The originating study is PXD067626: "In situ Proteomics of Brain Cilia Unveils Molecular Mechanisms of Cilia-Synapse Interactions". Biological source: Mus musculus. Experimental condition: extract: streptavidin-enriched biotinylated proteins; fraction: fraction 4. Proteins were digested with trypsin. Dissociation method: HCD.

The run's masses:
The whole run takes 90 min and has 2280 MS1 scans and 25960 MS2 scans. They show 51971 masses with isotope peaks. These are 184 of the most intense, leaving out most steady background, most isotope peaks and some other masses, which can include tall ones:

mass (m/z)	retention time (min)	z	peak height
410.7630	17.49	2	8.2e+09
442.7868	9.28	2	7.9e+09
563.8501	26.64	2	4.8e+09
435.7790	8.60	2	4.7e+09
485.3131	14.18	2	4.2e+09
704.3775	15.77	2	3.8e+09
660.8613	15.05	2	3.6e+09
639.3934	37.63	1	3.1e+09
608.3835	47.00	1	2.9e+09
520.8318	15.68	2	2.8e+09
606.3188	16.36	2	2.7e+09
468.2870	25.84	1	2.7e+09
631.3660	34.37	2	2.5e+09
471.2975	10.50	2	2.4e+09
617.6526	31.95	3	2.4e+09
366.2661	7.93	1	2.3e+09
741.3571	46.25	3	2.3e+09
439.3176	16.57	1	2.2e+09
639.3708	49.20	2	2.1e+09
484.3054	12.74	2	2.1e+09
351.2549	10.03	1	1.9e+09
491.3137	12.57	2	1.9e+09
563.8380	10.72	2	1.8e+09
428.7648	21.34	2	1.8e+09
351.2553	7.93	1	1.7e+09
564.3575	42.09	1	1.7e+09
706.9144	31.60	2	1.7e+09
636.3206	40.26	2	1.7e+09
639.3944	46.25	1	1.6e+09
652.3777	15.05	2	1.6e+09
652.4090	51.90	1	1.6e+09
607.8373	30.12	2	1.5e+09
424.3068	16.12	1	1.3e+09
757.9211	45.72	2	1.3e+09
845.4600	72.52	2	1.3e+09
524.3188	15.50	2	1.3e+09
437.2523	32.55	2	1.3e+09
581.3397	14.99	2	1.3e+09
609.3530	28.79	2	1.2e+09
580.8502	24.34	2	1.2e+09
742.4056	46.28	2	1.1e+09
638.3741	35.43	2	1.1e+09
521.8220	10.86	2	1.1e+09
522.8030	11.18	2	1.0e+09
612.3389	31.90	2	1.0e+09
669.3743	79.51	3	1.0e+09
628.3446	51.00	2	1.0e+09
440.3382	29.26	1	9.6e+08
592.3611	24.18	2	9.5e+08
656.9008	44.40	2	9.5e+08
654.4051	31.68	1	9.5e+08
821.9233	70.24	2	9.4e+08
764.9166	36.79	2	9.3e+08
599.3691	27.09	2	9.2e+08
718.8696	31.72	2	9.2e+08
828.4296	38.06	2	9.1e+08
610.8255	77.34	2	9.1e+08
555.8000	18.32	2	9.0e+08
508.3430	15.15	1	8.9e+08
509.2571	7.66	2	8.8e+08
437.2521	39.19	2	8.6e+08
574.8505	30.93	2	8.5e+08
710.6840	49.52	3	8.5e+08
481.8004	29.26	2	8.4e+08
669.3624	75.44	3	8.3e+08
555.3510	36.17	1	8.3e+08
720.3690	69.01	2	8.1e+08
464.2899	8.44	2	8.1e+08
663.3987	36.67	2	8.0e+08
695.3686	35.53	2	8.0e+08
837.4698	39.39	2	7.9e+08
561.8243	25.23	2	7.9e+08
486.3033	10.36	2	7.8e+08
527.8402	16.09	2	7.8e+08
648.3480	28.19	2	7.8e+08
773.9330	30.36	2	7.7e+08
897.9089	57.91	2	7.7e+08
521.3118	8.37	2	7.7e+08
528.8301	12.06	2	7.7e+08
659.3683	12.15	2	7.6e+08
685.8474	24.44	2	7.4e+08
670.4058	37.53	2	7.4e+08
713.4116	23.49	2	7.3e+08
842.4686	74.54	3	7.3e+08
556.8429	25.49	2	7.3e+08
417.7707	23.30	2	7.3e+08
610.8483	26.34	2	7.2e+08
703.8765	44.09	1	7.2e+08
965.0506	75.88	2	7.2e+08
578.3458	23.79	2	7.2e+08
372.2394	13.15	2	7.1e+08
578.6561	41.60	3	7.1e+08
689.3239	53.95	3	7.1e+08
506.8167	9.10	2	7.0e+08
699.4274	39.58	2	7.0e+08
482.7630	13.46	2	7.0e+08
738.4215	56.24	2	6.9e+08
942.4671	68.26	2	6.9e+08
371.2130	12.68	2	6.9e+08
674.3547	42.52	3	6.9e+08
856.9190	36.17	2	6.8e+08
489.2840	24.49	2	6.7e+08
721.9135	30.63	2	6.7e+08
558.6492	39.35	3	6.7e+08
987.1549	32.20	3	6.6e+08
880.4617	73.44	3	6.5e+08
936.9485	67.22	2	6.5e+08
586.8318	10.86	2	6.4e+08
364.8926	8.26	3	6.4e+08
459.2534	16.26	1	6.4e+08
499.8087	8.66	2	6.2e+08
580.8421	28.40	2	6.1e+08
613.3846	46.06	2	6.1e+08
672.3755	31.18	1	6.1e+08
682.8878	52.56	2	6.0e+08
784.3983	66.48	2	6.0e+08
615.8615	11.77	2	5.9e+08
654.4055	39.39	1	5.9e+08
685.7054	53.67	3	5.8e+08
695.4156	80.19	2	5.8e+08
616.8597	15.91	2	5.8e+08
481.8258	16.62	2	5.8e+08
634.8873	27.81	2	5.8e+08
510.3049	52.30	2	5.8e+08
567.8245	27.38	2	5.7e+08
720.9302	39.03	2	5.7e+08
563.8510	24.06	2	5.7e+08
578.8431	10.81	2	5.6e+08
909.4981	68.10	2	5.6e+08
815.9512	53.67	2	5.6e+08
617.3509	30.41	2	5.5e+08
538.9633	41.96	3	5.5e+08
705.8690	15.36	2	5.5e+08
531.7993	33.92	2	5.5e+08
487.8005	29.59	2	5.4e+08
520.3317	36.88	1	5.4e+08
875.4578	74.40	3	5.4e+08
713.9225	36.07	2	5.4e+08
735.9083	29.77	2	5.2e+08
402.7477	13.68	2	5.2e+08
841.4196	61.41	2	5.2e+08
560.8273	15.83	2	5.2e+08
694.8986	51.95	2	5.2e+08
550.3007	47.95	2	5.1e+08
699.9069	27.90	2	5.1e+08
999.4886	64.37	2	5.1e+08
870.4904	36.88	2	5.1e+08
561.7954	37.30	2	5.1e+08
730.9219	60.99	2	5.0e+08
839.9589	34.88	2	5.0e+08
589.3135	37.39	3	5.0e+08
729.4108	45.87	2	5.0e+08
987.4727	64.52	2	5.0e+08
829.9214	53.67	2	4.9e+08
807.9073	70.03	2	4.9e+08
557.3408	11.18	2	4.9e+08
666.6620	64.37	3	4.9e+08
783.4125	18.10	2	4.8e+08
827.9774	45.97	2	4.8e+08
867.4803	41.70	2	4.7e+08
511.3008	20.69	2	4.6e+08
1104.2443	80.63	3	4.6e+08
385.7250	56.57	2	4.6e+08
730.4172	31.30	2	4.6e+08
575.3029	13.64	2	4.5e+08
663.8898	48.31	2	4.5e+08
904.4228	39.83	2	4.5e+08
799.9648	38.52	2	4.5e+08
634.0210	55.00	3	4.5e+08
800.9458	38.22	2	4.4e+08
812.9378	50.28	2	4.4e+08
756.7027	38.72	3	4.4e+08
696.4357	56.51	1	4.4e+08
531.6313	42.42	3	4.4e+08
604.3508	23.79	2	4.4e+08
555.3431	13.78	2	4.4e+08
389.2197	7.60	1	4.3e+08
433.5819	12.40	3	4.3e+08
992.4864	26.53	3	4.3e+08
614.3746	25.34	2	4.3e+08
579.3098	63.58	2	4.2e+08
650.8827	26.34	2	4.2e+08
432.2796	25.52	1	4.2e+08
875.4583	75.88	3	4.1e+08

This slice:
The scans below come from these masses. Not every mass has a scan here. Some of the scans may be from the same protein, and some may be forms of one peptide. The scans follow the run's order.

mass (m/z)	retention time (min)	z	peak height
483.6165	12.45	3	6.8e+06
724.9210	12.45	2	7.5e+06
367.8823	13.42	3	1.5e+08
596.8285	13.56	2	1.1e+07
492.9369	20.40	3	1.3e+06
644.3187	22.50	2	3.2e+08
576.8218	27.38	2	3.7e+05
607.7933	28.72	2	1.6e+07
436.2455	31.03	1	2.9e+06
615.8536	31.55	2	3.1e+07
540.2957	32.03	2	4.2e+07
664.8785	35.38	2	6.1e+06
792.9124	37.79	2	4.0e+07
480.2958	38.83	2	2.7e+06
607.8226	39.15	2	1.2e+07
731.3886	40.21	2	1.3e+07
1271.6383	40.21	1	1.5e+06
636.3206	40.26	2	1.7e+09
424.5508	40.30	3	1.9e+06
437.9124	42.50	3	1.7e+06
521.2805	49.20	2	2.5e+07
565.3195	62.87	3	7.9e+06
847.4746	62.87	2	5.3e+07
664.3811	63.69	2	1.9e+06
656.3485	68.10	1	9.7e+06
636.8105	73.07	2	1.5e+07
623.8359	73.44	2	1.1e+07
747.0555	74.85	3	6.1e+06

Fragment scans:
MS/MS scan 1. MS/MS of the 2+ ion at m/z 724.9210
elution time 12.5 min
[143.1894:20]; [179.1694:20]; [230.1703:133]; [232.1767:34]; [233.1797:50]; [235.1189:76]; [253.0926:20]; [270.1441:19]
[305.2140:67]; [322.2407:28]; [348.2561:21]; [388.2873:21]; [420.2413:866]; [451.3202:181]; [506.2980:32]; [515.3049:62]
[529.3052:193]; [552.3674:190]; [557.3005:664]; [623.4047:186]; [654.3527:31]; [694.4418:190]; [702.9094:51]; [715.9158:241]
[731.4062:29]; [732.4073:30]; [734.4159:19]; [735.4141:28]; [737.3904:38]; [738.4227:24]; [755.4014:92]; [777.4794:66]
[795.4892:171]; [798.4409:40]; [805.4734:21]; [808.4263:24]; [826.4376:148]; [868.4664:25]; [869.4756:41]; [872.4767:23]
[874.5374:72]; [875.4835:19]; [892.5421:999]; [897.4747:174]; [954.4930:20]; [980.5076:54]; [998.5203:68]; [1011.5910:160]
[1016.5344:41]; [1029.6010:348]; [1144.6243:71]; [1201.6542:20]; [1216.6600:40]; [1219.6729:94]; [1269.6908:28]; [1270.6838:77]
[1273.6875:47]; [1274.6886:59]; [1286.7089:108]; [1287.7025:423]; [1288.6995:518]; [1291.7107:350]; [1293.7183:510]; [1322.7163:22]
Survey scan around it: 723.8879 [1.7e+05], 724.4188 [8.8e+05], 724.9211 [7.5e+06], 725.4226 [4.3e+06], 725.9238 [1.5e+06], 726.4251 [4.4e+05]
Leading candidate: (tmtpro)-DHPTAATK(tmtpro) - 99%
Marked peaks:
* 451.3202 = y1
* 552.3674 = y2
* 623.4047 = y3
* 694.4418 = y4
* 795.4892 = y5
* 892.5421 = y6
* 1029.6010 = y7
* 515.3049 = y7^2
* 420.2413 = b1
* 557.3005 = b2
* 654.3527 = b3
* 755.4014 = b4
* 826.4376 = b5
* 897.4747 = b6
* 998.5203 = b7
* 777.4794 = y5-H2O
* 874.5374 = y6-H2O
* 1011.5910 = y7-H2O
* 506.2980 = y7-H2O^2
* 737.3904 = b4-H2O
* 808.4263 = b5-H2O
* 980.5076 = b7-H2O
* 529.3052 = a2
* 798.4409 = a5
* 869.4756 = a6
* 715.9158 = precursor-H2O^2
* 235.1189 = int. HP
* 270.1441 = int. PTA
* 305.2140 = whole tag

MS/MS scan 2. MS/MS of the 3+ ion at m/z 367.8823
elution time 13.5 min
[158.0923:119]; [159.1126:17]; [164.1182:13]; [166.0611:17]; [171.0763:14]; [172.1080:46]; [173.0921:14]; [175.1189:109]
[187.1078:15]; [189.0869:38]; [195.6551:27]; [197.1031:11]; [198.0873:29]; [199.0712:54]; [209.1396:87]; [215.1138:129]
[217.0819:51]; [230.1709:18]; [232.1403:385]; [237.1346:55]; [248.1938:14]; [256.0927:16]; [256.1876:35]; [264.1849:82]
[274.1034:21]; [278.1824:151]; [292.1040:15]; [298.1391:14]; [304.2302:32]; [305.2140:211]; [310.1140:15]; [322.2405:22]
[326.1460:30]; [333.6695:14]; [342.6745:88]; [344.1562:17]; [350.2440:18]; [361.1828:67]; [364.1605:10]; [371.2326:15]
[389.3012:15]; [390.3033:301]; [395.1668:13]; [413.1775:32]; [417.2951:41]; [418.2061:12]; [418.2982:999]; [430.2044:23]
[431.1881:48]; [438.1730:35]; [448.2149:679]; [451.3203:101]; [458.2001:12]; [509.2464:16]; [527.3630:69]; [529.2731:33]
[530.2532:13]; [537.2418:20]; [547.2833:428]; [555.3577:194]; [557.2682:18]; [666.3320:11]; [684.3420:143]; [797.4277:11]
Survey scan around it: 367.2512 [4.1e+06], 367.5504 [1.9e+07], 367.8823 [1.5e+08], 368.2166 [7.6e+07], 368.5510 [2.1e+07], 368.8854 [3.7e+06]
Leading candidate: (tmtpro)-IHVSEGR - 99%
Marked peaks:
* 175.1189 = y1
* 232.1403 = y2
* 361.1828 = y3
* 448.2149 = y4
* 547.2833 = y5
* 684.3420 = y6
* 342.6745 = y6^2
* 418.2982 = b1
* 555.3577 = b2
* 278.1824 = b2^2
* 371.2326 = b4^2
* 158.0923 = y1-NH3
* 215.1138 = y2-NH3
* 344.1562 = y3-NH3
* 430.2044 = y4-H2O
* 431.1881 = y4-NH3
* 529.2731 = y5-H2O
* 530.2532 = y5-NH3
* 666.3320 = y6-H2O
* 333.6695 = y6-H2O^2
* 390.3033 = a1
* 527.3630 = a2
* 159.1126 = int. VS-CO
* 187.1078 = int. VS
* 189.0869 = int. SE-CO
* 199.0712 = int. SE-H2O
* 209.1396 = int. HV-CO
* 217.0819 = int. SE
* 237.1346 = int. HV
* 256.0927 = int. SEG-H2O
* 274.1034 = int. SEG
* 305.2140 = whole tag

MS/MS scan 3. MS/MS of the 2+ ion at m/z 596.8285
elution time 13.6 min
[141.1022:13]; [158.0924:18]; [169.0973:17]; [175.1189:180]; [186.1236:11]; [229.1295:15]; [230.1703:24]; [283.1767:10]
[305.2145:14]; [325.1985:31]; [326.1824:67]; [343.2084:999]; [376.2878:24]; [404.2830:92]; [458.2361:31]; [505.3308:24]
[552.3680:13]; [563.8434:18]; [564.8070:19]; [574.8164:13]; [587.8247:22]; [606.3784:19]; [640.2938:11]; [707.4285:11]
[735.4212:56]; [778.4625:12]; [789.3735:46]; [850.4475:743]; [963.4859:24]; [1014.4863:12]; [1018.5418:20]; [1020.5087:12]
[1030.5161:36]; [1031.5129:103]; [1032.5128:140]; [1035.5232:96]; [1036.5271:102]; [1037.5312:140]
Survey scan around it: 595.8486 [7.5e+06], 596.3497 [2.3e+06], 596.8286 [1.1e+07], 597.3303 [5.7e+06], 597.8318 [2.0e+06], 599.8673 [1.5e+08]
Leading candidate: (tmtpro)-VTTEDPAR - 99%
Marked peaks:
* 175.1189 = y1
* 343.2084 = y3
* 458.2361 = y4
* 789.3735 = y7
* 404.2830 = b1
* 505.3308 = b2
* 606.3784 = b3
* 735.4212 = b4
* 850.4475 = b5
* 1018.5418 = b7
* 158.0924 = y1-NH3
* 229.1295 = y2-NH3
* 325.1985 = y3-H2O
* 326.1824 = y3-NH3
* 376.2878 = a1
* 707.4285 = a4
* 587.8247 = precursor-H2O^2
* 141.1022 = int. PA-CO
* 169.0973 = int. PA
* 305.2145 = whole tag

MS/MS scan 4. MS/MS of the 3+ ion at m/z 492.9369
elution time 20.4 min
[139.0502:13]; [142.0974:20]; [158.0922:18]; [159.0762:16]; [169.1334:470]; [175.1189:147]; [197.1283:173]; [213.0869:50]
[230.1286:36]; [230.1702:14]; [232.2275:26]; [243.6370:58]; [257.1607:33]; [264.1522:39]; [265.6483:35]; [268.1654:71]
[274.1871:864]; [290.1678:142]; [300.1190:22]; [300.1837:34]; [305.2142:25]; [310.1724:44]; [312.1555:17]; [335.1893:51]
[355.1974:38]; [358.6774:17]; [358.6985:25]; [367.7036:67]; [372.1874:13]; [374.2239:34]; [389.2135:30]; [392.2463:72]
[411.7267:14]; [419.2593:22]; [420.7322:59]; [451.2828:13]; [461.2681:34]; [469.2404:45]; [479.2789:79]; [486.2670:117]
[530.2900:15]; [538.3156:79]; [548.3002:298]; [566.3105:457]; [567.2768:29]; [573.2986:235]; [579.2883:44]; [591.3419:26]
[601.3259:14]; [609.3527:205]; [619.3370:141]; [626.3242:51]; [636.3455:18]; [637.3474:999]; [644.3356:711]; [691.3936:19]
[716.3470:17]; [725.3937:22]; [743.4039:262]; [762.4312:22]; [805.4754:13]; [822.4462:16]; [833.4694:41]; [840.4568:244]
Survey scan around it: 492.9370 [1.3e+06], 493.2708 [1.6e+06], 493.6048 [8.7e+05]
Leading candidate: (tmtpro)-SSSAPVASPN(deam)VR - 99%
Marked peaks:
* 175.1189 = y1
* 274.1871 = y2
* 389.2135 = y3
* 486.2670 = y4
* 243.6370 = y4^2
* 573.2986 = y5
* 644.3356 = y6
* 743.4039 = y7
* 840.4568 = y8
* 420.7322 = y8^2
* 392.2463 = b1
* 479.2789 = b2
* 566.3105 = b3
* 637.3474 = b4
* 833.4694 = b6
* 158.0922 = y1-NH3
* 257.1607 = y2-NH3
* 372.1874 = y3-NH3
* 469.2404 = y4-NH3
* 626.3242 = y6-H2O
* 725.3937 = y7-H2O
* 822.4462 = y8-H2O
* 411.7267 = y8-H2O^2
* 461.2681 = b2-H2O
* 548.3002 = b3-H2O
* 619.3370 = b4-H2O
* 451.2828 = a2
* 538.3156 = a3
* 609.3527 = a4
* 805.4754 = a6
* 159.0762 = int. SA
* 169.1334 = int. PV-CO
* 197.1283 = int. PV
* 213.0869 = int. PN(deam)
* 268.1654 = int. APV
* 300.1190 = int. SPN(deam)
* 312.1555 = int. PN(deam)V
* 355.1974 = int. SAPV
* 567.2768 = int. PVASPN(deam)
* 305.2142 = whole tag

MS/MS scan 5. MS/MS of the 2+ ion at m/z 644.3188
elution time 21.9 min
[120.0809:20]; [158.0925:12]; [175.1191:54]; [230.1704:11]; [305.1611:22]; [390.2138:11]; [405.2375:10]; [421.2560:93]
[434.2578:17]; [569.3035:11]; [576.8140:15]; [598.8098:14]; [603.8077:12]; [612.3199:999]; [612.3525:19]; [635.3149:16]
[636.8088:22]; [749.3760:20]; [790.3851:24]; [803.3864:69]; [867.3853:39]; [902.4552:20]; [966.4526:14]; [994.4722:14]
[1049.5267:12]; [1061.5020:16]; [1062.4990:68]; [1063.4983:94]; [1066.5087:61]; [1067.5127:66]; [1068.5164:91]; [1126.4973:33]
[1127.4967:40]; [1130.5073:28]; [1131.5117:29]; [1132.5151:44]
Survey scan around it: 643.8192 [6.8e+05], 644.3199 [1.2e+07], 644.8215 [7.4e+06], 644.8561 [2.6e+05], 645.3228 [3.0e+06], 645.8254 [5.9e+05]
Leading candidate: (tmtpro)-ENGM(ox)DVFR - 90%
Marked peaks:
* 175.1191 = y1
* 421.2560 = y3
* 434.2578 = b1
* 867.3853 = b5
* 966.4526 = b6
* 158.0925 = y1-NH3
* 305.1611 = y2-NH3
* 790.3851 = y7-CH4SO
* 803.3864 = b5-CH4SO
* 902.4552 = b6-CH4SO
* 1049.5267 = b7-CH4SO
* 612.3199 = precursor-CH4SO^2
* 635.3149 = precursor-H2O^2
* 120.0809 = Imm-F

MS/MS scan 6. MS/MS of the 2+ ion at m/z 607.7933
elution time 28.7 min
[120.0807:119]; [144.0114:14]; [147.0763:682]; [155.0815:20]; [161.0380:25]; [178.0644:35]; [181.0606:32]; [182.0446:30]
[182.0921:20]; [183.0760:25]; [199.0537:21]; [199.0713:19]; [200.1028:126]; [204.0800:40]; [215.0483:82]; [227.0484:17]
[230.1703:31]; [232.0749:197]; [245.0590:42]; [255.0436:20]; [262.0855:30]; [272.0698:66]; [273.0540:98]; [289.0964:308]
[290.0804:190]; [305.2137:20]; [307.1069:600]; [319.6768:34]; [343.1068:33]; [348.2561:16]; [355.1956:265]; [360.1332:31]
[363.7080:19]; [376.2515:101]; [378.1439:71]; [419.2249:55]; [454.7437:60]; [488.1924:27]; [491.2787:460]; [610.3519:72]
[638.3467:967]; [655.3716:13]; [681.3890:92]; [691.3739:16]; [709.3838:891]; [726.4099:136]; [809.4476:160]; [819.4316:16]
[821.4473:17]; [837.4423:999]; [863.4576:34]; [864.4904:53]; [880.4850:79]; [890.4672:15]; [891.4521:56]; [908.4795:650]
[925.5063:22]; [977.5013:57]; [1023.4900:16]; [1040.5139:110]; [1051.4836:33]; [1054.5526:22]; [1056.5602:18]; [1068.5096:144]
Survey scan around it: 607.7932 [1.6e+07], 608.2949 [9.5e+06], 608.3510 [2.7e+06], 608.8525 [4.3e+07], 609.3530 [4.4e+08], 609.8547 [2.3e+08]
Leading candidate: (tmtpro)-ADFAQAC(cam)Q - 99%
Marked peaks:
* 147.0763 = y1
* 307.1069 = y2
* 378.1439 = y3
* 376.2515 = b1
* 491.2787 = b2
* 638.3467 = b3
* 709.3838 = b4
* 837.4423 = b5
* 908.4795 = b6
* 1068.5096 = b7
* 289.0964 = y2-H2O
* 290.0804 = y2-NH3
* 360.1332 = y3-H2O
* 488.1924 = y4-H2O
* 691.3739 = b4-H2O
* 819.4316 = b5-H2O
* 890.4672 = b6-H2O
* 891.4521 = b6-NH3
* 1051.4836 = b7-NH3
* 348.2561 = a1
* 610.3519 = a3
* 681.3890 = a4
* 809.4476 = a5
* 880.4850 = a6
* 1040.5139 = a7
* 200.1028 = int. AQ
* 204.0800 = int. AC(cam)-CO
* 232.0749 = int. AC(cam)
* 120.0807 = Imm-F
* 305.2137 = whole tag

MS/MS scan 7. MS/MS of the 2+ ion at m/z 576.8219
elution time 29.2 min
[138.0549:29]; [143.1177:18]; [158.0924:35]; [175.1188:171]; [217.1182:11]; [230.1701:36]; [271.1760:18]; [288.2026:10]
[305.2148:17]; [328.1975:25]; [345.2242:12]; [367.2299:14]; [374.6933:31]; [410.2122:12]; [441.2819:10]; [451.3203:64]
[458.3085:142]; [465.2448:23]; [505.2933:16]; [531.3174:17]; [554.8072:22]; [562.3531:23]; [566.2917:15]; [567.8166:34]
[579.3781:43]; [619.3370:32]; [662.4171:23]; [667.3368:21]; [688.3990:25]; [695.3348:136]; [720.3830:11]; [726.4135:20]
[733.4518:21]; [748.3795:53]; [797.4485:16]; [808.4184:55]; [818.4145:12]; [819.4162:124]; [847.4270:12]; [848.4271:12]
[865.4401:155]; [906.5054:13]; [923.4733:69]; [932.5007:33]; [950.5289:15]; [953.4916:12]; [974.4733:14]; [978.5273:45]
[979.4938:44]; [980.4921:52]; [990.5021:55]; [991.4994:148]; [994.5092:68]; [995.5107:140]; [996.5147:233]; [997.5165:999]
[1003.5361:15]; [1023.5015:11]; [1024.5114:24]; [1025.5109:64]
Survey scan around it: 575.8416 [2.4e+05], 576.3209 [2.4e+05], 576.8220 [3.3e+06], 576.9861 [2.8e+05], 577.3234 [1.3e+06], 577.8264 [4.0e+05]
Leading candidate: (tmtpro)-C(cam)TELGIR - 99%
Marked peaks:
* 175.1188 = y1
* 288.2026 = y2
* 345.2242 = y3
* 458.3085 = y4
* 688.3990 = y6
* 465.2448 = b1
* 566.2917 = b2
* 695.3348 = b3
* 808.4184 = b4
* 865.4401 = b5
* 978.5273 = b6
* 158.0924 = y1-NH3
* 271.1760 = y2-NH3
* 328.1975 = y3-NH3
* 441.2819 = y4-NH3
* 847.4270 = b5-H2O
* 667.3368 = a3
* 950.5289 = a6
* 567.8166 = precursor-H2O^2
* 305.2148 = whole tag
* 848.4271 = b5-H2O isotope

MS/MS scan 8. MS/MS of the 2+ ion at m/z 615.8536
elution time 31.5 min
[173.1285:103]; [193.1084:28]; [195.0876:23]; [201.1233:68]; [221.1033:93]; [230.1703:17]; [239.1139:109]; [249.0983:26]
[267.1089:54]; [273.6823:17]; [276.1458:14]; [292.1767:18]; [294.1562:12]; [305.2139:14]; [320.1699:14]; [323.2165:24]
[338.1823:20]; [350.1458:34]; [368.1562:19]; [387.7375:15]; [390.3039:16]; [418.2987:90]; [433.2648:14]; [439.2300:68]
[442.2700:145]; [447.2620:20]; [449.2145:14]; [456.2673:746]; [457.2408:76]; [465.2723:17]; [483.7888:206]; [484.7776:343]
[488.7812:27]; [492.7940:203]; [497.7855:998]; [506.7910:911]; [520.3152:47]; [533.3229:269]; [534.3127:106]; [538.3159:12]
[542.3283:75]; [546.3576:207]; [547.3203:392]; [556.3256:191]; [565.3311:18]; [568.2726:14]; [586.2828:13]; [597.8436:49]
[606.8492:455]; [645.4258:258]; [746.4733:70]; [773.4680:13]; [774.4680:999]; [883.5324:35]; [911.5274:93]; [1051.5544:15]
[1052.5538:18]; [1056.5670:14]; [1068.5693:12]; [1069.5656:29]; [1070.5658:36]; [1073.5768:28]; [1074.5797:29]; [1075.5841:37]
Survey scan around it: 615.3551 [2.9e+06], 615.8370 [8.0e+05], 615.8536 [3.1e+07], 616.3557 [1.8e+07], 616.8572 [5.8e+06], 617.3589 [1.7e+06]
Leading candidate: (tmtpro)-LQVEHTVT - 99%
Marked peaks:
* 457.2408 = y4
* 586.2828 = y5
* 418.2987 = b1
* 546.3576 = b2
* 645.4258 = b3
* 774.4680 = b4
* 911.5274 = b5
* 456.2673 = b5^2
* 506.7910 = b6^2
* 556.3256 = b7^2
* 201.1233 = y2-H2O
* 439.2300 = y4-H2O
* 568.2726 = y5-H2O
* 447.2620 = b5-H2O^2
* 497.7855 = b6-H2O^2
* 547.3203 = b7-H2O^2
* 390.3039 = a1
* 746.4733 = a4
* 883.5324 = a5
* 606.8492 = precursor-H2O^2
* 221.1033 = int. HT-H2O
* 239.1139 = int. HT
* 249.0983 = int. EH-H2O
* 267.1089 = int. EH
* 320.1699 = int. HTV-H2O
* 338.1823 = int. HTV
* 350.1458 = int. EHT-H2O
* 368.1562 = int. EHT
* 305.2139 = whole tag

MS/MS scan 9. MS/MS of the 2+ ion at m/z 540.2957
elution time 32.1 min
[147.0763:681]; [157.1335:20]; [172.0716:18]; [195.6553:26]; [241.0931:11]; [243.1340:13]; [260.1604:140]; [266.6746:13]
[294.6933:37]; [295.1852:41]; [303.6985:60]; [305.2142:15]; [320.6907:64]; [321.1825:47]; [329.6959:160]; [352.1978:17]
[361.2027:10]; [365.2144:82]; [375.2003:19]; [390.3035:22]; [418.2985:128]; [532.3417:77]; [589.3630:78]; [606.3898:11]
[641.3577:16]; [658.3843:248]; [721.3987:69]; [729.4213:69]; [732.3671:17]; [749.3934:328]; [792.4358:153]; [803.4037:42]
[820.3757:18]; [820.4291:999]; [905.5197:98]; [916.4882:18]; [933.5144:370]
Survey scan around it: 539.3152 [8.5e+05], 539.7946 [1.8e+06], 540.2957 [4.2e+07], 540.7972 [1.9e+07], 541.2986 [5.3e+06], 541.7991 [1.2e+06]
Leading candidate: (tmtpro)-INGC(cam)AIQ - 99%
Marked peaks:
* 147.0763 = y1
* 260.1604 = y2
* 418.2985 = b1
* 532.3417 = b2
* 589.3630 = b3
* 749.3934 = b4
* 820.4291 = b5
* 933.5144 = b6
* 243.1340 = y2-NH3
* 732.3671 = b4-NH3
* 803.4037 = b5-NH3
* 916.4882 = b6-NH3
* 390.3035 = a1
* 721.3987 = a4
* 792.4358 = a5
* 905.5197 = a6
* 172.0716 = int. NG
* 305.2142 = whole tag

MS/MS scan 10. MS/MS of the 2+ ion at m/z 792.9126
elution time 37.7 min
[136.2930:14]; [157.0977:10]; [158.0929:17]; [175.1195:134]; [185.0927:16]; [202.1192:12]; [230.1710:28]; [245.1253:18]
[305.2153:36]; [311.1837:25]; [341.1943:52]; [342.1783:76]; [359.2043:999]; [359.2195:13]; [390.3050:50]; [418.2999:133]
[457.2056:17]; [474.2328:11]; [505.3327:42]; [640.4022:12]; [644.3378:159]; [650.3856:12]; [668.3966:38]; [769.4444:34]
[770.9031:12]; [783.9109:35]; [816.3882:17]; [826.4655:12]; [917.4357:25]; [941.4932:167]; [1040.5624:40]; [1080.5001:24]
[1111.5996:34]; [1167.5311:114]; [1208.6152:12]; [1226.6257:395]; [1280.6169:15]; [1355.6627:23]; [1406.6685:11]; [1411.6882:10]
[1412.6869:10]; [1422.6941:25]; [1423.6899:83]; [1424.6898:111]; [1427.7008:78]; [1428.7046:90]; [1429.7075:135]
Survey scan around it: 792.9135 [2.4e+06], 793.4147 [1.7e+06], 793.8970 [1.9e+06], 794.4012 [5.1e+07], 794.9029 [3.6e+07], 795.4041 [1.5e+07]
Leading candidate: (tmtpro)-ISYTGDVADPSR - 99%
Marked peaks:
* 175.1195 = y1
* 359.2043 = y3
* 474.2328 = y4
* 644.3378 = y6
* 816.3882 = y8
* 917.4357 = y9
* 1080.5001 = y10
* 1167.5311 = y11
* 418.2999 = b1
* 505.3327 = b2
* 668.3966 = b3
* 769.4444 = b4
* 826.4655 = b5
* 941.4932 = b6
* 1040.5624 = b7
* 1111.5996 = b8
* 1226.6257 = b9
* 158.0929 = y1-NH3
* 245.1253 = y2-NH3
* 341.1943 = y3-H2O
* 342.1783 = y3-NH3
* 457.2056 = y4-NH3
* 650.3856 = b3-H2O
* 1208.6152 = b9-H2O
* 390.3050 = a1
* 640.4022 = a3
* 783.9109 = precursor-H2O^2
* 157.0977 = int. PS-CO
* 185.0927 = int. PS
* 305.2153 = whole tag

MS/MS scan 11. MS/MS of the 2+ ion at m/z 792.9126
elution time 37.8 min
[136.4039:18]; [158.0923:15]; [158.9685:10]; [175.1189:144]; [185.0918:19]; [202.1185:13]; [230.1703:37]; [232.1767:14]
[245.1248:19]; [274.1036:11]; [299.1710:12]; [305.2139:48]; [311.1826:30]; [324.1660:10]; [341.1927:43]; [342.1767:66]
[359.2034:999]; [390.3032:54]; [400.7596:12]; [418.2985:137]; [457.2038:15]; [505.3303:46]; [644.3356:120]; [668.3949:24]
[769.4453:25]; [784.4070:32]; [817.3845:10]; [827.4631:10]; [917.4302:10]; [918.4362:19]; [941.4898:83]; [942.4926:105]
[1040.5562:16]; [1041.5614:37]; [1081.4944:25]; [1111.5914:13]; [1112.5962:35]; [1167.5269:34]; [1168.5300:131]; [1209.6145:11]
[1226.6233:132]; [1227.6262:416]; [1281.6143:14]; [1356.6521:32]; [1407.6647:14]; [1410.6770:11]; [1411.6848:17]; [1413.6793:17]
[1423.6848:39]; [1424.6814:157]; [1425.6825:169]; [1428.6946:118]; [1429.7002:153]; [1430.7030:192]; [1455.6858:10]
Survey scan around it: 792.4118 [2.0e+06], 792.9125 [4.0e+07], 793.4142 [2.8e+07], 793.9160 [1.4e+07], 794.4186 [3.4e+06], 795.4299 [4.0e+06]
The same precursor as scan 10 and at about the same time. The peaks in common include that scan's b7, b8, b9, y1, y3, y6, y9 and y11.
Leading candidate: (tmtpro)-ISYTGDVADPSR - 99%
Marked peaks:
* 175.1189 = y1
* 359.2034 = y3
* 644.3356 = y6
* 917.4302 = y9
* 1167.5269 = y11
* 418.2985 = b1
* 505.3303 = b2
* 668.3949 = b3
* 769.4453 = b4
* 941.4898 = b6
* 1040.5562 = b7
* 1111.5914 = b8
* 1226.6233 = b9
* 158.0923 = y1-NH3
* 245.1248 = y2-NH3
* 341.1927 = y3-H2O
* 342.1767 = y3-NH3
* 457.2038 = y4-NH3
* 390.3032 = a1
* 784.4070 = precursor-NH3^2
* 185.0918 = int. PS
* 274.1036 = int. TGD
* 305.2139 = whole tag

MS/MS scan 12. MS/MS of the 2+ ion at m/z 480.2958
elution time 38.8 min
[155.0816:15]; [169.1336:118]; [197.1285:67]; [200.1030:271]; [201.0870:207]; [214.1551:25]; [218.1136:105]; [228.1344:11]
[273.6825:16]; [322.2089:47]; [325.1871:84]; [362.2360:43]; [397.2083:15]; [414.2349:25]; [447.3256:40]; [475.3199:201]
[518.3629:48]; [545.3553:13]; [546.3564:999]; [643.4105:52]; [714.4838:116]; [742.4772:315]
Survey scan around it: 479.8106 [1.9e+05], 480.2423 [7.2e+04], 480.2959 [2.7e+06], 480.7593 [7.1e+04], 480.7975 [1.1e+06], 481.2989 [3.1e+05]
Leading candidate: (tmtpro)-GLAPVQA - 98%
Marked peaks:
* 218.1136 = y2
* 414.2349 = y4
* 362.2360 = b1
* 475.3199 = b2
* 546.3564 = b3
* 643.4105 = b4
* 742.4772 = b5
* 200.1030 = y2-H2O
* 201.0870 = y2-NH3
* 397.2083 = y4-NH3
* 447.3256 = a2
* 518.3629 = a3
* 714.4838 = a5
* 169.1336 = int. PV-CO
* 197.1285 = int. PV
* 228.1344 = int. VQ
* 325.1871 = int. PVQ

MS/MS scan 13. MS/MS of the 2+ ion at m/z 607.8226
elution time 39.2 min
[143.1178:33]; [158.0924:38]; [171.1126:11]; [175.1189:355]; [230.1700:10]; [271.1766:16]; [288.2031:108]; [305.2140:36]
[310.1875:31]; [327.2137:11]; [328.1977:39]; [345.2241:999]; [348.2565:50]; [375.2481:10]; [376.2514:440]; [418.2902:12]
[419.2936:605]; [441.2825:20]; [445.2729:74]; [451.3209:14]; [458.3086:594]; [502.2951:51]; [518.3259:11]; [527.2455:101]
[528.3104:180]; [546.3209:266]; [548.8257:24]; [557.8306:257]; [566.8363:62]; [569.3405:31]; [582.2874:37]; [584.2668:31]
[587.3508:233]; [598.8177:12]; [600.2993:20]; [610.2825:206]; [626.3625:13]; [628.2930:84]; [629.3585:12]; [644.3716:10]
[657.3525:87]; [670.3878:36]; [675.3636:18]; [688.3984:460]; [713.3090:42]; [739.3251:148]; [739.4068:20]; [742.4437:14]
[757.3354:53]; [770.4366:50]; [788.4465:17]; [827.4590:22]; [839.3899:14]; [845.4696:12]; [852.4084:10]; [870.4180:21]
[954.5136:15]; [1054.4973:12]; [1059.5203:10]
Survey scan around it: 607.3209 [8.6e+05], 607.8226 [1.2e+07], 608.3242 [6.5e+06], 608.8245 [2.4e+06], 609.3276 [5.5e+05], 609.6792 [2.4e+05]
Compared with scan 7, this peptide measures about 62.00 Da heavier. Shared peaks include scan 7's y1, y2, y3, y4 and y6. Moved by the same mass: that scan's b1 to 527.2455 (b2 here), b2 to 628.2930 (b3 here), b3 to 757.3354 (b4 here), b4 to 870.4180 (b5 here).
Leading candidate: (tmtpro)-AC(triox)TELGIR - 90%
Marked peaks:
* 175.1189 = y1
* 288.2031 = y2
* 345.2241 = y3
* 458.3086 = y4
* 587.3508 = y5
* 688.3984 = y6
* 839.3899 = y7
* 376.2514 = b1
* 527.2455 = b2
* 628.2930 = b3
* 757.3354 = b4
* 870.4180 = b5
* 158.0924 = y1-NH3
* 271.1766 = y2-NH3
* 327.2137 = y3-H2O
* 328.1977 = y3-NH3
* 441.2825 = y4-NH3
* 569.3405 = y5-H2O
* 670.3878 = y6-H2O
* 610.2825 = b3-H2O
* 739.3251 = b4-H2O
* 852.4084 = b5-H2O
* 348.2565 = a1
* 600.2993 = a3
* 598.8177 = precursor-H2O^2
* 143.1178 = int. LG-CO
* 171.1126 = int. LG
* 305.2140 = whole tag

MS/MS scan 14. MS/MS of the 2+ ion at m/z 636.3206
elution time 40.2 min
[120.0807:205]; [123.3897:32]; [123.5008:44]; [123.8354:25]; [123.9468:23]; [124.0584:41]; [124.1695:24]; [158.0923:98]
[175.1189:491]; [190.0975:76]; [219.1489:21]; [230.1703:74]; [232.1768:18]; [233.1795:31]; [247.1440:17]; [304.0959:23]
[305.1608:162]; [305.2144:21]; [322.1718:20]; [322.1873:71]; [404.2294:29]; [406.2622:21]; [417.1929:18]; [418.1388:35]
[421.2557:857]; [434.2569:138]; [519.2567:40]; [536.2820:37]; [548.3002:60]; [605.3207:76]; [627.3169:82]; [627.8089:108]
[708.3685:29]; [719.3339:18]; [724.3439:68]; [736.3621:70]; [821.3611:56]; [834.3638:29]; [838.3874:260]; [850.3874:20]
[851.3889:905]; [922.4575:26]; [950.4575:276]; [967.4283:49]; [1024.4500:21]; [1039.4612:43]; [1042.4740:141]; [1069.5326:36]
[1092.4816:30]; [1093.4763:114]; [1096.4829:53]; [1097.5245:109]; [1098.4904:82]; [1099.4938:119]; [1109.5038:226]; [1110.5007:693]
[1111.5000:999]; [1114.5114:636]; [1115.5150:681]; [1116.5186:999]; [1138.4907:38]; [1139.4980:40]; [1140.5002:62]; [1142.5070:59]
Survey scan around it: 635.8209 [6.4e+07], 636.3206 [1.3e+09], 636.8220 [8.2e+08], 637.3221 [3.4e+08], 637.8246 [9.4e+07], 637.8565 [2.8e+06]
Against scan 5, the neutral mass is about 16.00 Da lighter. Shared peaks include scan 5's b1, y1 and y3. Moved by the same mass: that scan's b5 to 851.3889, b6 to 950.4575.
Leading candidate: (tmtpro)-ENGMDVFR - 99%
Marked peaks:
* 175.1189 = y1
* 322.1873 = y2
* 421.2557 = y3
* 536.2820 = y4
* 724.3439 = y6
* 838.3874 = y7
* 434.2569 = b1
* 548.3002 = b2
* 605.3207 = b3
* 736.3621 = b4
* 851.3889 = b5
* 950.4575 = b6
* 1097.5245 = b7
* 158.0923 = y1-NH3
* 305.1608 = y2-NH3
* 404.2294 = y3-NH3
* 519.2567 = y4-NH3
* 821.3611 = y7-NH3
* 719.3339 = b4-NH3
* 834.3638 = b5-NH3
* 406.2622 = a1
* 708.3685 = a4
* 922.4575 = a6
* 1069.5326 = a7
* 627.3169 = precursor-H2O^2
* 627.8089 = precursor-NH3^2
* 219.1489 = int. VF-CO
* 247.1440 = int. VF
* 304.0959 = int. GMD
* 418.1388 = int. NGMD
* 120.0807 = Imm-F
* 305.2144 = whole tag

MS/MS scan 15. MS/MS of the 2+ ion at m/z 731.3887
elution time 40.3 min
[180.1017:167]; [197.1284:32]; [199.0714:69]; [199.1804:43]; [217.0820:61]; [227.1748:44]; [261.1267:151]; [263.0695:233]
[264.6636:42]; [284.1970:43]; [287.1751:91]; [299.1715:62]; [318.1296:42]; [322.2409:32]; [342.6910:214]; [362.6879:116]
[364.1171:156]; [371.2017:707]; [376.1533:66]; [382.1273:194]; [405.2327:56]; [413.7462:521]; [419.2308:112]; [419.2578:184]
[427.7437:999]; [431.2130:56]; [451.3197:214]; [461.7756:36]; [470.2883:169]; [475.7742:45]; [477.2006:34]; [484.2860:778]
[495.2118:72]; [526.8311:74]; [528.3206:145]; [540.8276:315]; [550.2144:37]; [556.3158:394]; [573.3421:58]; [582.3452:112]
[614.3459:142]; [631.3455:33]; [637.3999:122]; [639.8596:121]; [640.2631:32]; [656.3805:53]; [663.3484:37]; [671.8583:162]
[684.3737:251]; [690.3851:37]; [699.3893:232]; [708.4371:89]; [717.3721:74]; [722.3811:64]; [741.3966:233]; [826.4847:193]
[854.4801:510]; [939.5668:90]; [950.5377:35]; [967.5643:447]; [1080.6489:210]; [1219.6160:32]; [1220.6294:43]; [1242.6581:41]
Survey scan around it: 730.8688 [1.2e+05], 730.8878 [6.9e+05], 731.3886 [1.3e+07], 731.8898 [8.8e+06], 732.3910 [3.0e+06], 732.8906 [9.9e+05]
Leading candidate: (tmtpro)-NHQGLLLM(ox)DT - 99%
Marked peaks:
* 382.1273 = y3
* 495.2118 = y4
* 419.2578 = b1
* 556.3158 = b2
* 684.3737 = b3
* 741.3966 = b4
* 854.4801 = b5
* 427.7437 = b5^2
* 967.5643 = b6
* 484.2860 = b6^2
* 1080.6489 = b7
* 540.8276 = b7^2
* 614.3459 = b8^2
* 671.8583 = b9^2
* 217.0820 = y2-H2O
* 318.1296 = y3-CH4SO
* 364.1171 = y3-H2O
* 431.2130 = y4-CH4SO
* 477.2006 = y4-H2O
* 419.2308 = b5-NH3^2
* 950.5377 = b6-NH3
* 475.7742 = b6-NH3^2
* 663.3484 = b9-NH3^2
* 528.3206 = a2
* 656.3805 = a3
* 826.4847 = a5
* 939.5668 = a6
* 699.3893 = precursor-CH4SO^2
* 722.3811 = precursor-H2O^2
* 199.1804 = int. LL-CO
* 227.1748 = int. LL
* 261.1267 = int. LM(ox)
* 263.0695 = int. M(ox)D
* 284.1970 = int. GLL
* 299.1715 = int. QGL
* 376.1533 = int. LM(ox)D

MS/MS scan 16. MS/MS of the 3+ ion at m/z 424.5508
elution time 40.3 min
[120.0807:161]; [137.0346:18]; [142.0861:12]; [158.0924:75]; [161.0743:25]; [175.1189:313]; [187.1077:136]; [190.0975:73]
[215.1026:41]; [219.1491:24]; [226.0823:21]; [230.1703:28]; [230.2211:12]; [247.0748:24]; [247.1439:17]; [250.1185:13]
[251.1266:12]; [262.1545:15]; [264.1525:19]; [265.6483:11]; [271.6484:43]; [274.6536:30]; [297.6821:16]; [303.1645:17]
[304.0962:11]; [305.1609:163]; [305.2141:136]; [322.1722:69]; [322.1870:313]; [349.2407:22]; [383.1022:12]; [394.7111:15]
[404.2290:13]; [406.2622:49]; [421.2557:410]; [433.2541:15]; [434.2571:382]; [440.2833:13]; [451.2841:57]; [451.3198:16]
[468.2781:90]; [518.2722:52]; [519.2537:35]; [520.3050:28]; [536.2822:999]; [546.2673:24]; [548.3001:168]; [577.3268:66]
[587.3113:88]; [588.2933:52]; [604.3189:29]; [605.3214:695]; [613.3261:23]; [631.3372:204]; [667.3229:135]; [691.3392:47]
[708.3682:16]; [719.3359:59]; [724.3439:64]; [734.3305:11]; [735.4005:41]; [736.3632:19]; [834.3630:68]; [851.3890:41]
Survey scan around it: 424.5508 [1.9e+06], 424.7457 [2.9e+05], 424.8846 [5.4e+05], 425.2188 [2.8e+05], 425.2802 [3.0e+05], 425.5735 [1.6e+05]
The same neutral mass as scan 14, in a different charge state and at about the same time. The peaks in common include scan 14's b3, b4, b5, y1, y2, y3, y4 and y6.
Leading candidate: (tmtpro)-ENGMDVFR - 99%
Marked peaks:
* 175.1189 = y1
* 322.1870 = y2
* 421.2557 = y3
* 536.2822 = y4
* 667.3229 = y5
* 724.3439 = y6
* 434.2571 = b1
* 548.3001 = b2
* 605.3214 = b3
* 736.3632 = b4
* 851.3890 = b5
* 158.0924 = y1-NH3
* 305.1609 = y2-NH3
* 404.2290 = y3-NH3
* 518.2722 = y4-H2O
* 519.2537 = y4-NH3
* 587.3113 = b3-H2O
* 588.2933 = b3-NH3
* 719.3359 = b4-NH3
* 834.3630 = b5-NH3
* 406.2622 = a1
* 520.3050 = a2
* 577.3268 = a3
* 708.3682 = a4
* 187.1077 = int. DV-CO
* 215.1026 = int. DV
* 219.1491 = int. VF-CO
* 247.0748 = int. MD
* 247.1439 = int. VF
* 304.0962 = int. GMD
* 120.0807 = Imm-F
* 305.2141 = whole tag

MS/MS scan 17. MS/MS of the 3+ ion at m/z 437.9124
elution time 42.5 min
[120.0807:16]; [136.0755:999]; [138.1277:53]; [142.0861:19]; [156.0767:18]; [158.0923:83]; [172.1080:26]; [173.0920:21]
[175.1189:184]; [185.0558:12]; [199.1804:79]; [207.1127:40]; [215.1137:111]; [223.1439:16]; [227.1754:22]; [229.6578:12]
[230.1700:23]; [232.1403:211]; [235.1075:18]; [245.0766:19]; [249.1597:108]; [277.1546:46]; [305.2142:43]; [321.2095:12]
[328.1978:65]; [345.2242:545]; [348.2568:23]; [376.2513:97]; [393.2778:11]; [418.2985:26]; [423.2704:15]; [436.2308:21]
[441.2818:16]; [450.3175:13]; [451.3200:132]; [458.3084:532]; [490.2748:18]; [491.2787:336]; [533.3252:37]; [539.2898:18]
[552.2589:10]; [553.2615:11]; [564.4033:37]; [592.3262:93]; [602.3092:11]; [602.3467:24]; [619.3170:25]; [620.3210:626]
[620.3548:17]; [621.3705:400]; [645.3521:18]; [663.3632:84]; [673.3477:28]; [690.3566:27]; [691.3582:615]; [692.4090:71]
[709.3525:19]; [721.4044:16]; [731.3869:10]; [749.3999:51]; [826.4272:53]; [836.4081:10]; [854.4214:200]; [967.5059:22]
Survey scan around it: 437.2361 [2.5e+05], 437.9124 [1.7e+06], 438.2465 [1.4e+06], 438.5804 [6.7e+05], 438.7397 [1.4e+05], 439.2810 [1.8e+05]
Leading candidate: (tmtpro)-ADEAYLIGR - 99%
Marked peaks:
* 175.1189 = y1
* 232.1403 = y2
* 345.2242 = y3
* 458.3084 = y4
* 229.6578 = y4^2
* 621.3705 = y5
* 692.4090 = y6
* 376.2513 = b1
* 491.2787 = b2
* 620.3210 = b3
* 691.3582 = b4
* 854.4214 = b5
* 967.5059 = b6
* 158.0923 = y1-NH3
* 215.1137 = y2-NH3
* 328.1978 = y3-NH3
* 441.2818 = y4-NH3
* 602.3092 = b3-H2O
* 673.3477 = b4-H2O
* 836.4081 = b5-H2O
* 348.2568 = a1
* 592.3262 = a3
* 663.3632 = a4
* 826.4272 = a5
* 199.1804 = int. LI-CO
* 207.1127 = int. AY-CO
* 227.1754 = int. LI
* 235.1075 = int. AY
* 245.0766 = int. DE
* 249.1597 = int. YL-CO
* 277.1546 = int. YL
* 136.0755 = Imm-Y
* 305.2142 = whole tag

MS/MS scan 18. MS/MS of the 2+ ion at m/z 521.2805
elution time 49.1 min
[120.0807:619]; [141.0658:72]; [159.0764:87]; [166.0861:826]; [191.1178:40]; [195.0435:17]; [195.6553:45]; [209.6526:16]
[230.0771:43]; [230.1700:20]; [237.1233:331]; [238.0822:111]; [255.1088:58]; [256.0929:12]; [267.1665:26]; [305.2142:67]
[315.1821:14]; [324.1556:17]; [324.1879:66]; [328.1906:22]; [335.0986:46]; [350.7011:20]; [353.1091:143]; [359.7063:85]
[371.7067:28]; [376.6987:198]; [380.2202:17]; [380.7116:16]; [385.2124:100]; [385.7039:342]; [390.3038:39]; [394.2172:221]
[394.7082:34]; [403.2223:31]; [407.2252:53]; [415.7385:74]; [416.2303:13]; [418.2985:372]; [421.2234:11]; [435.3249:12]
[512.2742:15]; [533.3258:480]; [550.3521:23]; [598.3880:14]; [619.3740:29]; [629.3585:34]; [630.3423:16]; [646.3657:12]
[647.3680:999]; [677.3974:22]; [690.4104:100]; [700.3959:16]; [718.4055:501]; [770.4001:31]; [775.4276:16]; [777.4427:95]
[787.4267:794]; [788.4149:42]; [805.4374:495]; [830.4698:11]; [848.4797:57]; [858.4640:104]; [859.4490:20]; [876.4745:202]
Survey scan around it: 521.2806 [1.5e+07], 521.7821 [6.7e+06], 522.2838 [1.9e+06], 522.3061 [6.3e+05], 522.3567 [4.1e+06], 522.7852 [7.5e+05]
Leading candidate: (tmtpro)-LDNASAF - 99%
Marked peaks:
* 166.0861 = y1
* 237.1233 = y2
* 324.1556 = y3
* 418.2985 = b1
* 533.3258 = b2
* 647.3680 = b3
* 718.4055 = b4
* 805.4374 = b5
* 876.4745 = b6
* 629.3585 = b3-H2O
* 630.3423 = b3-NH3
* 700.3959 = b4-H2O
* 787.4267 = b5-H2O
* 788.4149 = b5-NH3
* 858.4640 = b6-H2O
* 859.4490 = b6-NH3
* 390.3038 = a1
* 619.3740 = a3
* 690.4104 = a4
* 777.4427 = a5
* 848.4797 = a6
* 512.2742 = precursor-H2O^2
* 141.0658 = int. AS-H2O
* 159.0764 = int. AS
* 230.0771 = int. DN
* 120.0807 = Imm-F
* 305.2142 = whole tag

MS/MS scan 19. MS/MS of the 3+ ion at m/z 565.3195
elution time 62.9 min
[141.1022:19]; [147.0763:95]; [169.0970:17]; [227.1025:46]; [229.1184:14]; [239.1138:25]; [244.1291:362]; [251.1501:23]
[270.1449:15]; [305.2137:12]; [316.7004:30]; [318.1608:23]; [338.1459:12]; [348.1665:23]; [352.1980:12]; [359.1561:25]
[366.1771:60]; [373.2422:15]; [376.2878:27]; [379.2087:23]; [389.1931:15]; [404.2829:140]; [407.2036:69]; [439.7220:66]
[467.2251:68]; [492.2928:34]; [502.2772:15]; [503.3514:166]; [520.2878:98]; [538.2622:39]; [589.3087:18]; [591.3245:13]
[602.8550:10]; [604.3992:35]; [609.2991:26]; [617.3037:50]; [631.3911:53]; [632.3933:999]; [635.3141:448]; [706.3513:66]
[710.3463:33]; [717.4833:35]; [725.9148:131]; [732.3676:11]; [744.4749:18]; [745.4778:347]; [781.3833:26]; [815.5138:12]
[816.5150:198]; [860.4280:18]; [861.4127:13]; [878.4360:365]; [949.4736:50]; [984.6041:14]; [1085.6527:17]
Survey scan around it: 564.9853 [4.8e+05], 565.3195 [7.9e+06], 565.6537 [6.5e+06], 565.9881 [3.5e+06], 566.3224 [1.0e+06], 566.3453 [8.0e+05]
Leading candidate: (tmtpro)-VVEIAPATHLDPQ - 99%
Marked peaks:
* 147.0763 = y1
* 244.1291 = y2
* 359.1561 = y3
* 609.2991 = y5
* 710.3463 = y6
* 781.3833 = y7
* 878.4360 = y8
* 439.7220 = y8^2
* 949.4736 = y9
* 404.2829 = b1
* 503.3514 = b2
* 632.3933 = b3
* 745.4778 = b4
* 816.5150 = b5
* 984.6041 = b7
* 1085.6527 = b8
* 725.9148 = b11^2
* 227.1025 = y2-NH3
* 860.4280 = y8-H2O
* 861.4127 = y8-NH3
* 602.8550 = b9-H2O^2
* 376.2878 = a1
* 604.3992 = a3
* 717.4833 = a4
* 141.1022 = int. AP-CO
* 169.0970 = int. AP
* 229.1184 = int. VE
* 239.1138 = int. TH
* 251.1501 = int. HL
* 270.1449 = int. PAT
* 352.1980 = int. THL
* 366.1771 = int. HLD
* 407.2036 = int. PATH
* 467.2251 = int. THLD
* 520.2878 = int. PATHL
* 635.3141 = int. PATHLD
* 305.2137 = whole tag

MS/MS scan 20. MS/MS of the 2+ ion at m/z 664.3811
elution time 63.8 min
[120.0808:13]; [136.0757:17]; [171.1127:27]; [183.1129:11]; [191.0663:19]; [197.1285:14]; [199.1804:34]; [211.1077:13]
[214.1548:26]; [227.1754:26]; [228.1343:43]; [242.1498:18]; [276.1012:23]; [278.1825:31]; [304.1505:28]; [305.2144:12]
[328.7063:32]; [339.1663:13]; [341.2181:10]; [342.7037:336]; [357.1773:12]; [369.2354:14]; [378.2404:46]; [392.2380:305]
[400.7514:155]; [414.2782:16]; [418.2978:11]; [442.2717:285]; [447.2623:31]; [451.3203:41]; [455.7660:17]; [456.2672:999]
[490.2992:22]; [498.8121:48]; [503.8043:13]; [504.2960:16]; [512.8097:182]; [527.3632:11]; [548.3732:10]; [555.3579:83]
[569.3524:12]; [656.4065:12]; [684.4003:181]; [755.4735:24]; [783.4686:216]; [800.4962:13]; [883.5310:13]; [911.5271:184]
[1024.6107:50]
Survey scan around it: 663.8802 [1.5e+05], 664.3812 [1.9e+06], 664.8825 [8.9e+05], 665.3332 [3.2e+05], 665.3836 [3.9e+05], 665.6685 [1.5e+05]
Leading candidate: (tmtpro)-HIEVQILGD - 99%
Marked peaks:
* 191.0663 = y2
* 304.1505 = y3
* 442.2717 = b1
* 555.3579 = b2
* 684.4003 = b3
* 783.4686 = b4
* 392.2380 = b4^2
* 911.5271 = b5
* 456.2672 = b5^2
* 1024.6107 = b6
* 512.8097 = b6^2
* 569.3524 = b7^2
* 447.2623 = b5-H2O^2
* 503.8043 = b6-H2O^2
* 504.2960 = b6-NH3^2
* 414.2782 = a1
* 527.3632 = a2
* 656.4065 = a3
* 755.4735 = a4
* 883.5310 = a5
* 171.1127 = int. LG
* 199.1804 = int. IL-CO
* 214.1548 = int. QI-CO
* 227.1754 = int. IL
* 228.1343 = int. VQ
* 242.1498 = int. QI
* 339.1663 = int. EVQ-H2O
* 341.2181 = int. VQI
* 357.1773 = int. EVQ
* 305.2144 = whole tag

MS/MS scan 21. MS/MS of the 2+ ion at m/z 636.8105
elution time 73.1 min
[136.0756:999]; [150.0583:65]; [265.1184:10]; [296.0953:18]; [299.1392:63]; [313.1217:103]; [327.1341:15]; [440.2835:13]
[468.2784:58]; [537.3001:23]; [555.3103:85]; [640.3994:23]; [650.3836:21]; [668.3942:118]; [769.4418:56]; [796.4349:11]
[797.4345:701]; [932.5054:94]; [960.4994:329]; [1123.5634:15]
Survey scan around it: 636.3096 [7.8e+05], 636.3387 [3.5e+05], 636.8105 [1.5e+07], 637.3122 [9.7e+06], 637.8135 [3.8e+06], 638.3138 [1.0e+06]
Leading candidate: (tmtpro)-YSLEYYM - 99%
Marked peaks:
* 150.0583 = y1
* 313.1217 = y2
* 468.2784 = b1
* 555.3103 = b2
* 668.3942 = b3
* 797.4345 = b4
* 960.4994 = b5
* 1123.5634 = b6
* 537.3001 = b2-H2O
* 650.3836 = b3-H2O
* 440.2835 = a1
* 640.3994 = a3
* 769.4418 = a4
* 932.5054 = a5
* 299.1392 = int. YY-CO
* 327.1341 = int. YY
* 136.0756 = Imm-Y

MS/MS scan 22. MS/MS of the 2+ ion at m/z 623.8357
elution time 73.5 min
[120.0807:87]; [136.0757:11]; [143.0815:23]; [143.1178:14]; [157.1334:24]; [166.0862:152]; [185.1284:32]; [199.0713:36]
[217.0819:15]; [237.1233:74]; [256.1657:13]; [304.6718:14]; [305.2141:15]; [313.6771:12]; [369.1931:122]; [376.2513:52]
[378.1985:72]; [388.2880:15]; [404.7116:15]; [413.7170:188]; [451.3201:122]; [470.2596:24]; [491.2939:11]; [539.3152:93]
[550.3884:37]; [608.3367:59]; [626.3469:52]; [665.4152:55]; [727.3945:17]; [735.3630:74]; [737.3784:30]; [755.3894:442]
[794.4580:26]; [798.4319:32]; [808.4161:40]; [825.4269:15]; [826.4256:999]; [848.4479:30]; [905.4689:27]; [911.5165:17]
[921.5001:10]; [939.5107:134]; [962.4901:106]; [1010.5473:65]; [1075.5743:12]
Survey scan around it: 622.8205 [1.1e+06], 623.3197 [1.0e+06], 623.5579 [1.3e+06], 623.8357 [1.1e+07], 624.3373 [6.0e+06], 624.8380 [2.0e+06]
Leading candidate: (tmtpro)-AYSEALAAF - 99%
Marked peaks:
* 166.0862 = y1
* 237.1233 = y2
* 376.2513 = b1
* 539.3152 = b2
* 626.3469 = b3
* 755.3894 = b4
* 826.4256 = b5
* 939.5107 = b6
* 1010.5473 = b7
* 608.3367 = b3-H2O
* 737.3784 = b4-H2O
* 808.4161 = b5-H2O
* 921.5001 = b6-H2O
* 727.3945 = a4
* 798.4319 = a5
* 911.5165 = a6
* 143.0815 = int. AA
* 157.1334 = int. AL-CO
* 185.1284 = int. AL
* 199.0713 = int. SE-H2O
* 217.0819 = int. SE
* 256.1657 = int. ALA
* 120.0807 = Imm-F
* 136.0757 = Imm-Y
* 305.2141 = whole tag

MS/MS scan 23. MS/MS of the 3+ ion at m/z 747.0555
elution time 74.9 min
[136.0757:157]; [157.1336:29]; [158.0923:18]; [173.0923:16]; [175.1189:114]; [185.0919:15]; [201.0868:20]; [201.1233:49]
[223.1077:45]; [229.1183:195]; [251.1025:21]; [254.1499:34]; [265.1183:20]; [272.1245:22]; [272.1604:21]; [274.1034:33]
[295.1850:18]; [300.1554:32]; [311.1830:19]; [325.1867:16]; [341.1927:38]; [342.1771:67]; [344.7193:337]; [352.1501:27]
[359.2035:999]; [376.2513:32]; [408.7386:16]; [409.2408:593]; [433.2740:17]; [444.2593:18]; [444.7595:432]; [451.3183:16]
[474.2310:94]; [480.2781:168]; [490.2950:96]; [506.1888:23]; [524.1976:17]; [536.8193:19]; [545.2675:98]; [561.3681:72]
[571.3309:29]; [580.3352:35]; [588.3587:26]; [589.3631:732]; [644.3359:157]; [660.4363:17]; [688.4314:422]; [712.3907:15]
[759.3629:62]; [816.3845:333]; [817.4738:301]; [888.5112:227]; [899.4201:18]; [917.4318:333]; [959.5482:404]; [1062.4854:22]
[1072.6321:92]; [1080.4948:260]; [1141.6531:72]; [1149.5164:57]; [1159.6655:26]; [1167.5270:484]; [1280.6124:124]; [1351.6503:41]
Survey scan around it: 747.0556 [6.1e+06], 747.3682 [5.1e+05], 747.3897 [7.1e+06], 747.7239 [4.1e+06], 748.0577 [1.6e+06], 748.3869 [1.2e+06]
Against scan 10, the neutral mass is about 654.33 Da heavier. Shared peaks include scan 10's y1, y3, y4, y6, y8, y9, y10 and y11. Moved by the same mass: that scan's b1 to 1072.6321 (b9 here), b2 to 1159.6655 (b10 here).
Leading candidate: (tmtpro)-AGGVVEAAISYTGDVADPSR - 99%
Marked peaks:
* 175.1189 = y1
* 359.2035 = y3
* 474.2310 = y4
* 545.2675 = y5
* 644.3359 = y6
* 759.3629 = y7
* 816.3845 = y8
* 917.4318 = y9
* 1080.4948 = y10
* 1167.5270 = y11
* 1280.6124 = y12
* 1351.6503 = y13
* 376.2513 = b1
* 433.2740 = b2
* 490.2950 = b3
* 589.3631 = b4
* 688.4314 = b5
* 817.4738 = b6
* 888.5112 = b7
* 959.5482 = b8
* 1072.6321 = b9
* 1159.6655 = b10
* 158.0923 = y1-NH3
* 341.1927 = y3-H2O
* 342.1771 = y3-NH3
* 899.4201 = y9-H2O
* 1062.4854 = y10-H2O
* 1149.5164 = y11-H2O
* 1141.6531 = b10-H2O
* 561.3681 = a4
* 660.4363 = a5
* 173.0923 = int. EA-CO
* 185.0919 = int. PS
* 201.0868 = int. EA
* 201.1233 = int. IS
* 223.1077 = int. SY-CO
* 229.1183 = int. VE
* 251.1025 = int. SY
* 254.1499 = int. AIS-H2O
* 265.1183 = int. YT
* 272.1245 = int. EAA
* 272.1604 = int. AIS
* 274.1034 = int. TGD
* 300.1554 = int. VEA
* 352.1501 = int. SYT
* 136.0757 = Imm-Y

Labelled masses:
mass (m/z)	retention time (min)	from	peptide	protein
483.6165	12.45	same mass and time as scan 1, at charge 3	(tmtpro)-DHPTAATK(tmtpro)	Pc
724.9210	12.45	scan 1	(tmtpro)-DHPTAATK(tmtpro)	Pc
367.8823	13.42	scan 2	(tmtpro)-IHVSEGR	Pc
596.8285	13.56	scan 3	(tmtpro)-VTTEDPAR	Pc
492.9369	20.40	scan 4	(tmtpro)-SSSAPVASPN(deam)VR	Pc
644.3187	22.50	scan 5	(tmtpro)-ENGM(ox)DVFR	Pc
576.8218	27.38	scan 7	(tmtpro)-C(cam)TELGIR	Pc
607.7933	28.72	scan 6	(tmtpro)-ADFAQAC(cam)Q	Pc
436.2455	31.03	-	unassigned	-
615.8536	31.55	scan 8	(tmtpro)-LQVEHTVT	Pc
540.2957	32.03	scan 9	(tmtpro)-INGC(cam)AIQ	Pc
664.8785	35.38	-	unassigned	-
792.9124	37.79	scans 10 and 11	(tmtpro)-ISYTGDVADPSR	Pc
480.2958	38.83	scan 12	(tmtpro)-GLAPVQA	Pc
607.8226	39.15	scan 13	(tmtpro)-AC(triox)TELGIR	Pc
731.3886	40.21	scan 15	(tmtpro)-NHQGLLLM(ox)DT	Pc
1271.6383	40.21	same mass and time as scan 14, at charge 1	(tmtpro)-ENGMDVFR	Pc
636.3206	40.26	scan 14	(tmtpro)-ENGMDVFR	Pc
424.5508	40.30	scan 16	(tmtpro)-ENGMDVFR	Pc
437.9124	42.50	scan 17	(tmtpro)-ADEAYLIGR	Pc
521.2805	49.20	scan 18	(tmtpro)-LDNASAF	Pc
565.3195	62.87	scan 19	(tmtpro)-VVEIAPATHLDPQ	Pc
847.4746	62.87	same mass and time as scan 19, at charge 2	(tmtpro)-VVEIAPATHLDPQ	Pc
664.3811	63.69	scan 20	(tmtpro)-HIEVQILGD	Pc
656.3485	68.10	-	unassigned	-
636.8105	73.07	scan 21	(tmtpro)-YSLEYYM	Pc
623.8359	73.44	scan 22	(tmtpro)-AYSEALAAF	Pc
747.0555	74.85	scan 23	(tmtpro)-AGGVVEAAISYTGDVADPSR	Pc

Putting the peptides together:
- Scans 1, 2, 3, 4, 5, 6, 7, 8, 9, 10, 11, 12, 13, 14, 15, 16, 17, 18, 19, 20, 21, 22 and 23: 20 peptides of Pyruvate carboxylase, mitochondrial (Pc, Q05920). These scans cover residues 19-30, 55-62, 80-95, 125-132, 220-228, 244-252, 274-286, 329-336, 349-355, 369-375, 378-385, 407-413, 435-442, 559-568, 668-675, 696-715 and 718-724 of its 1178 residues.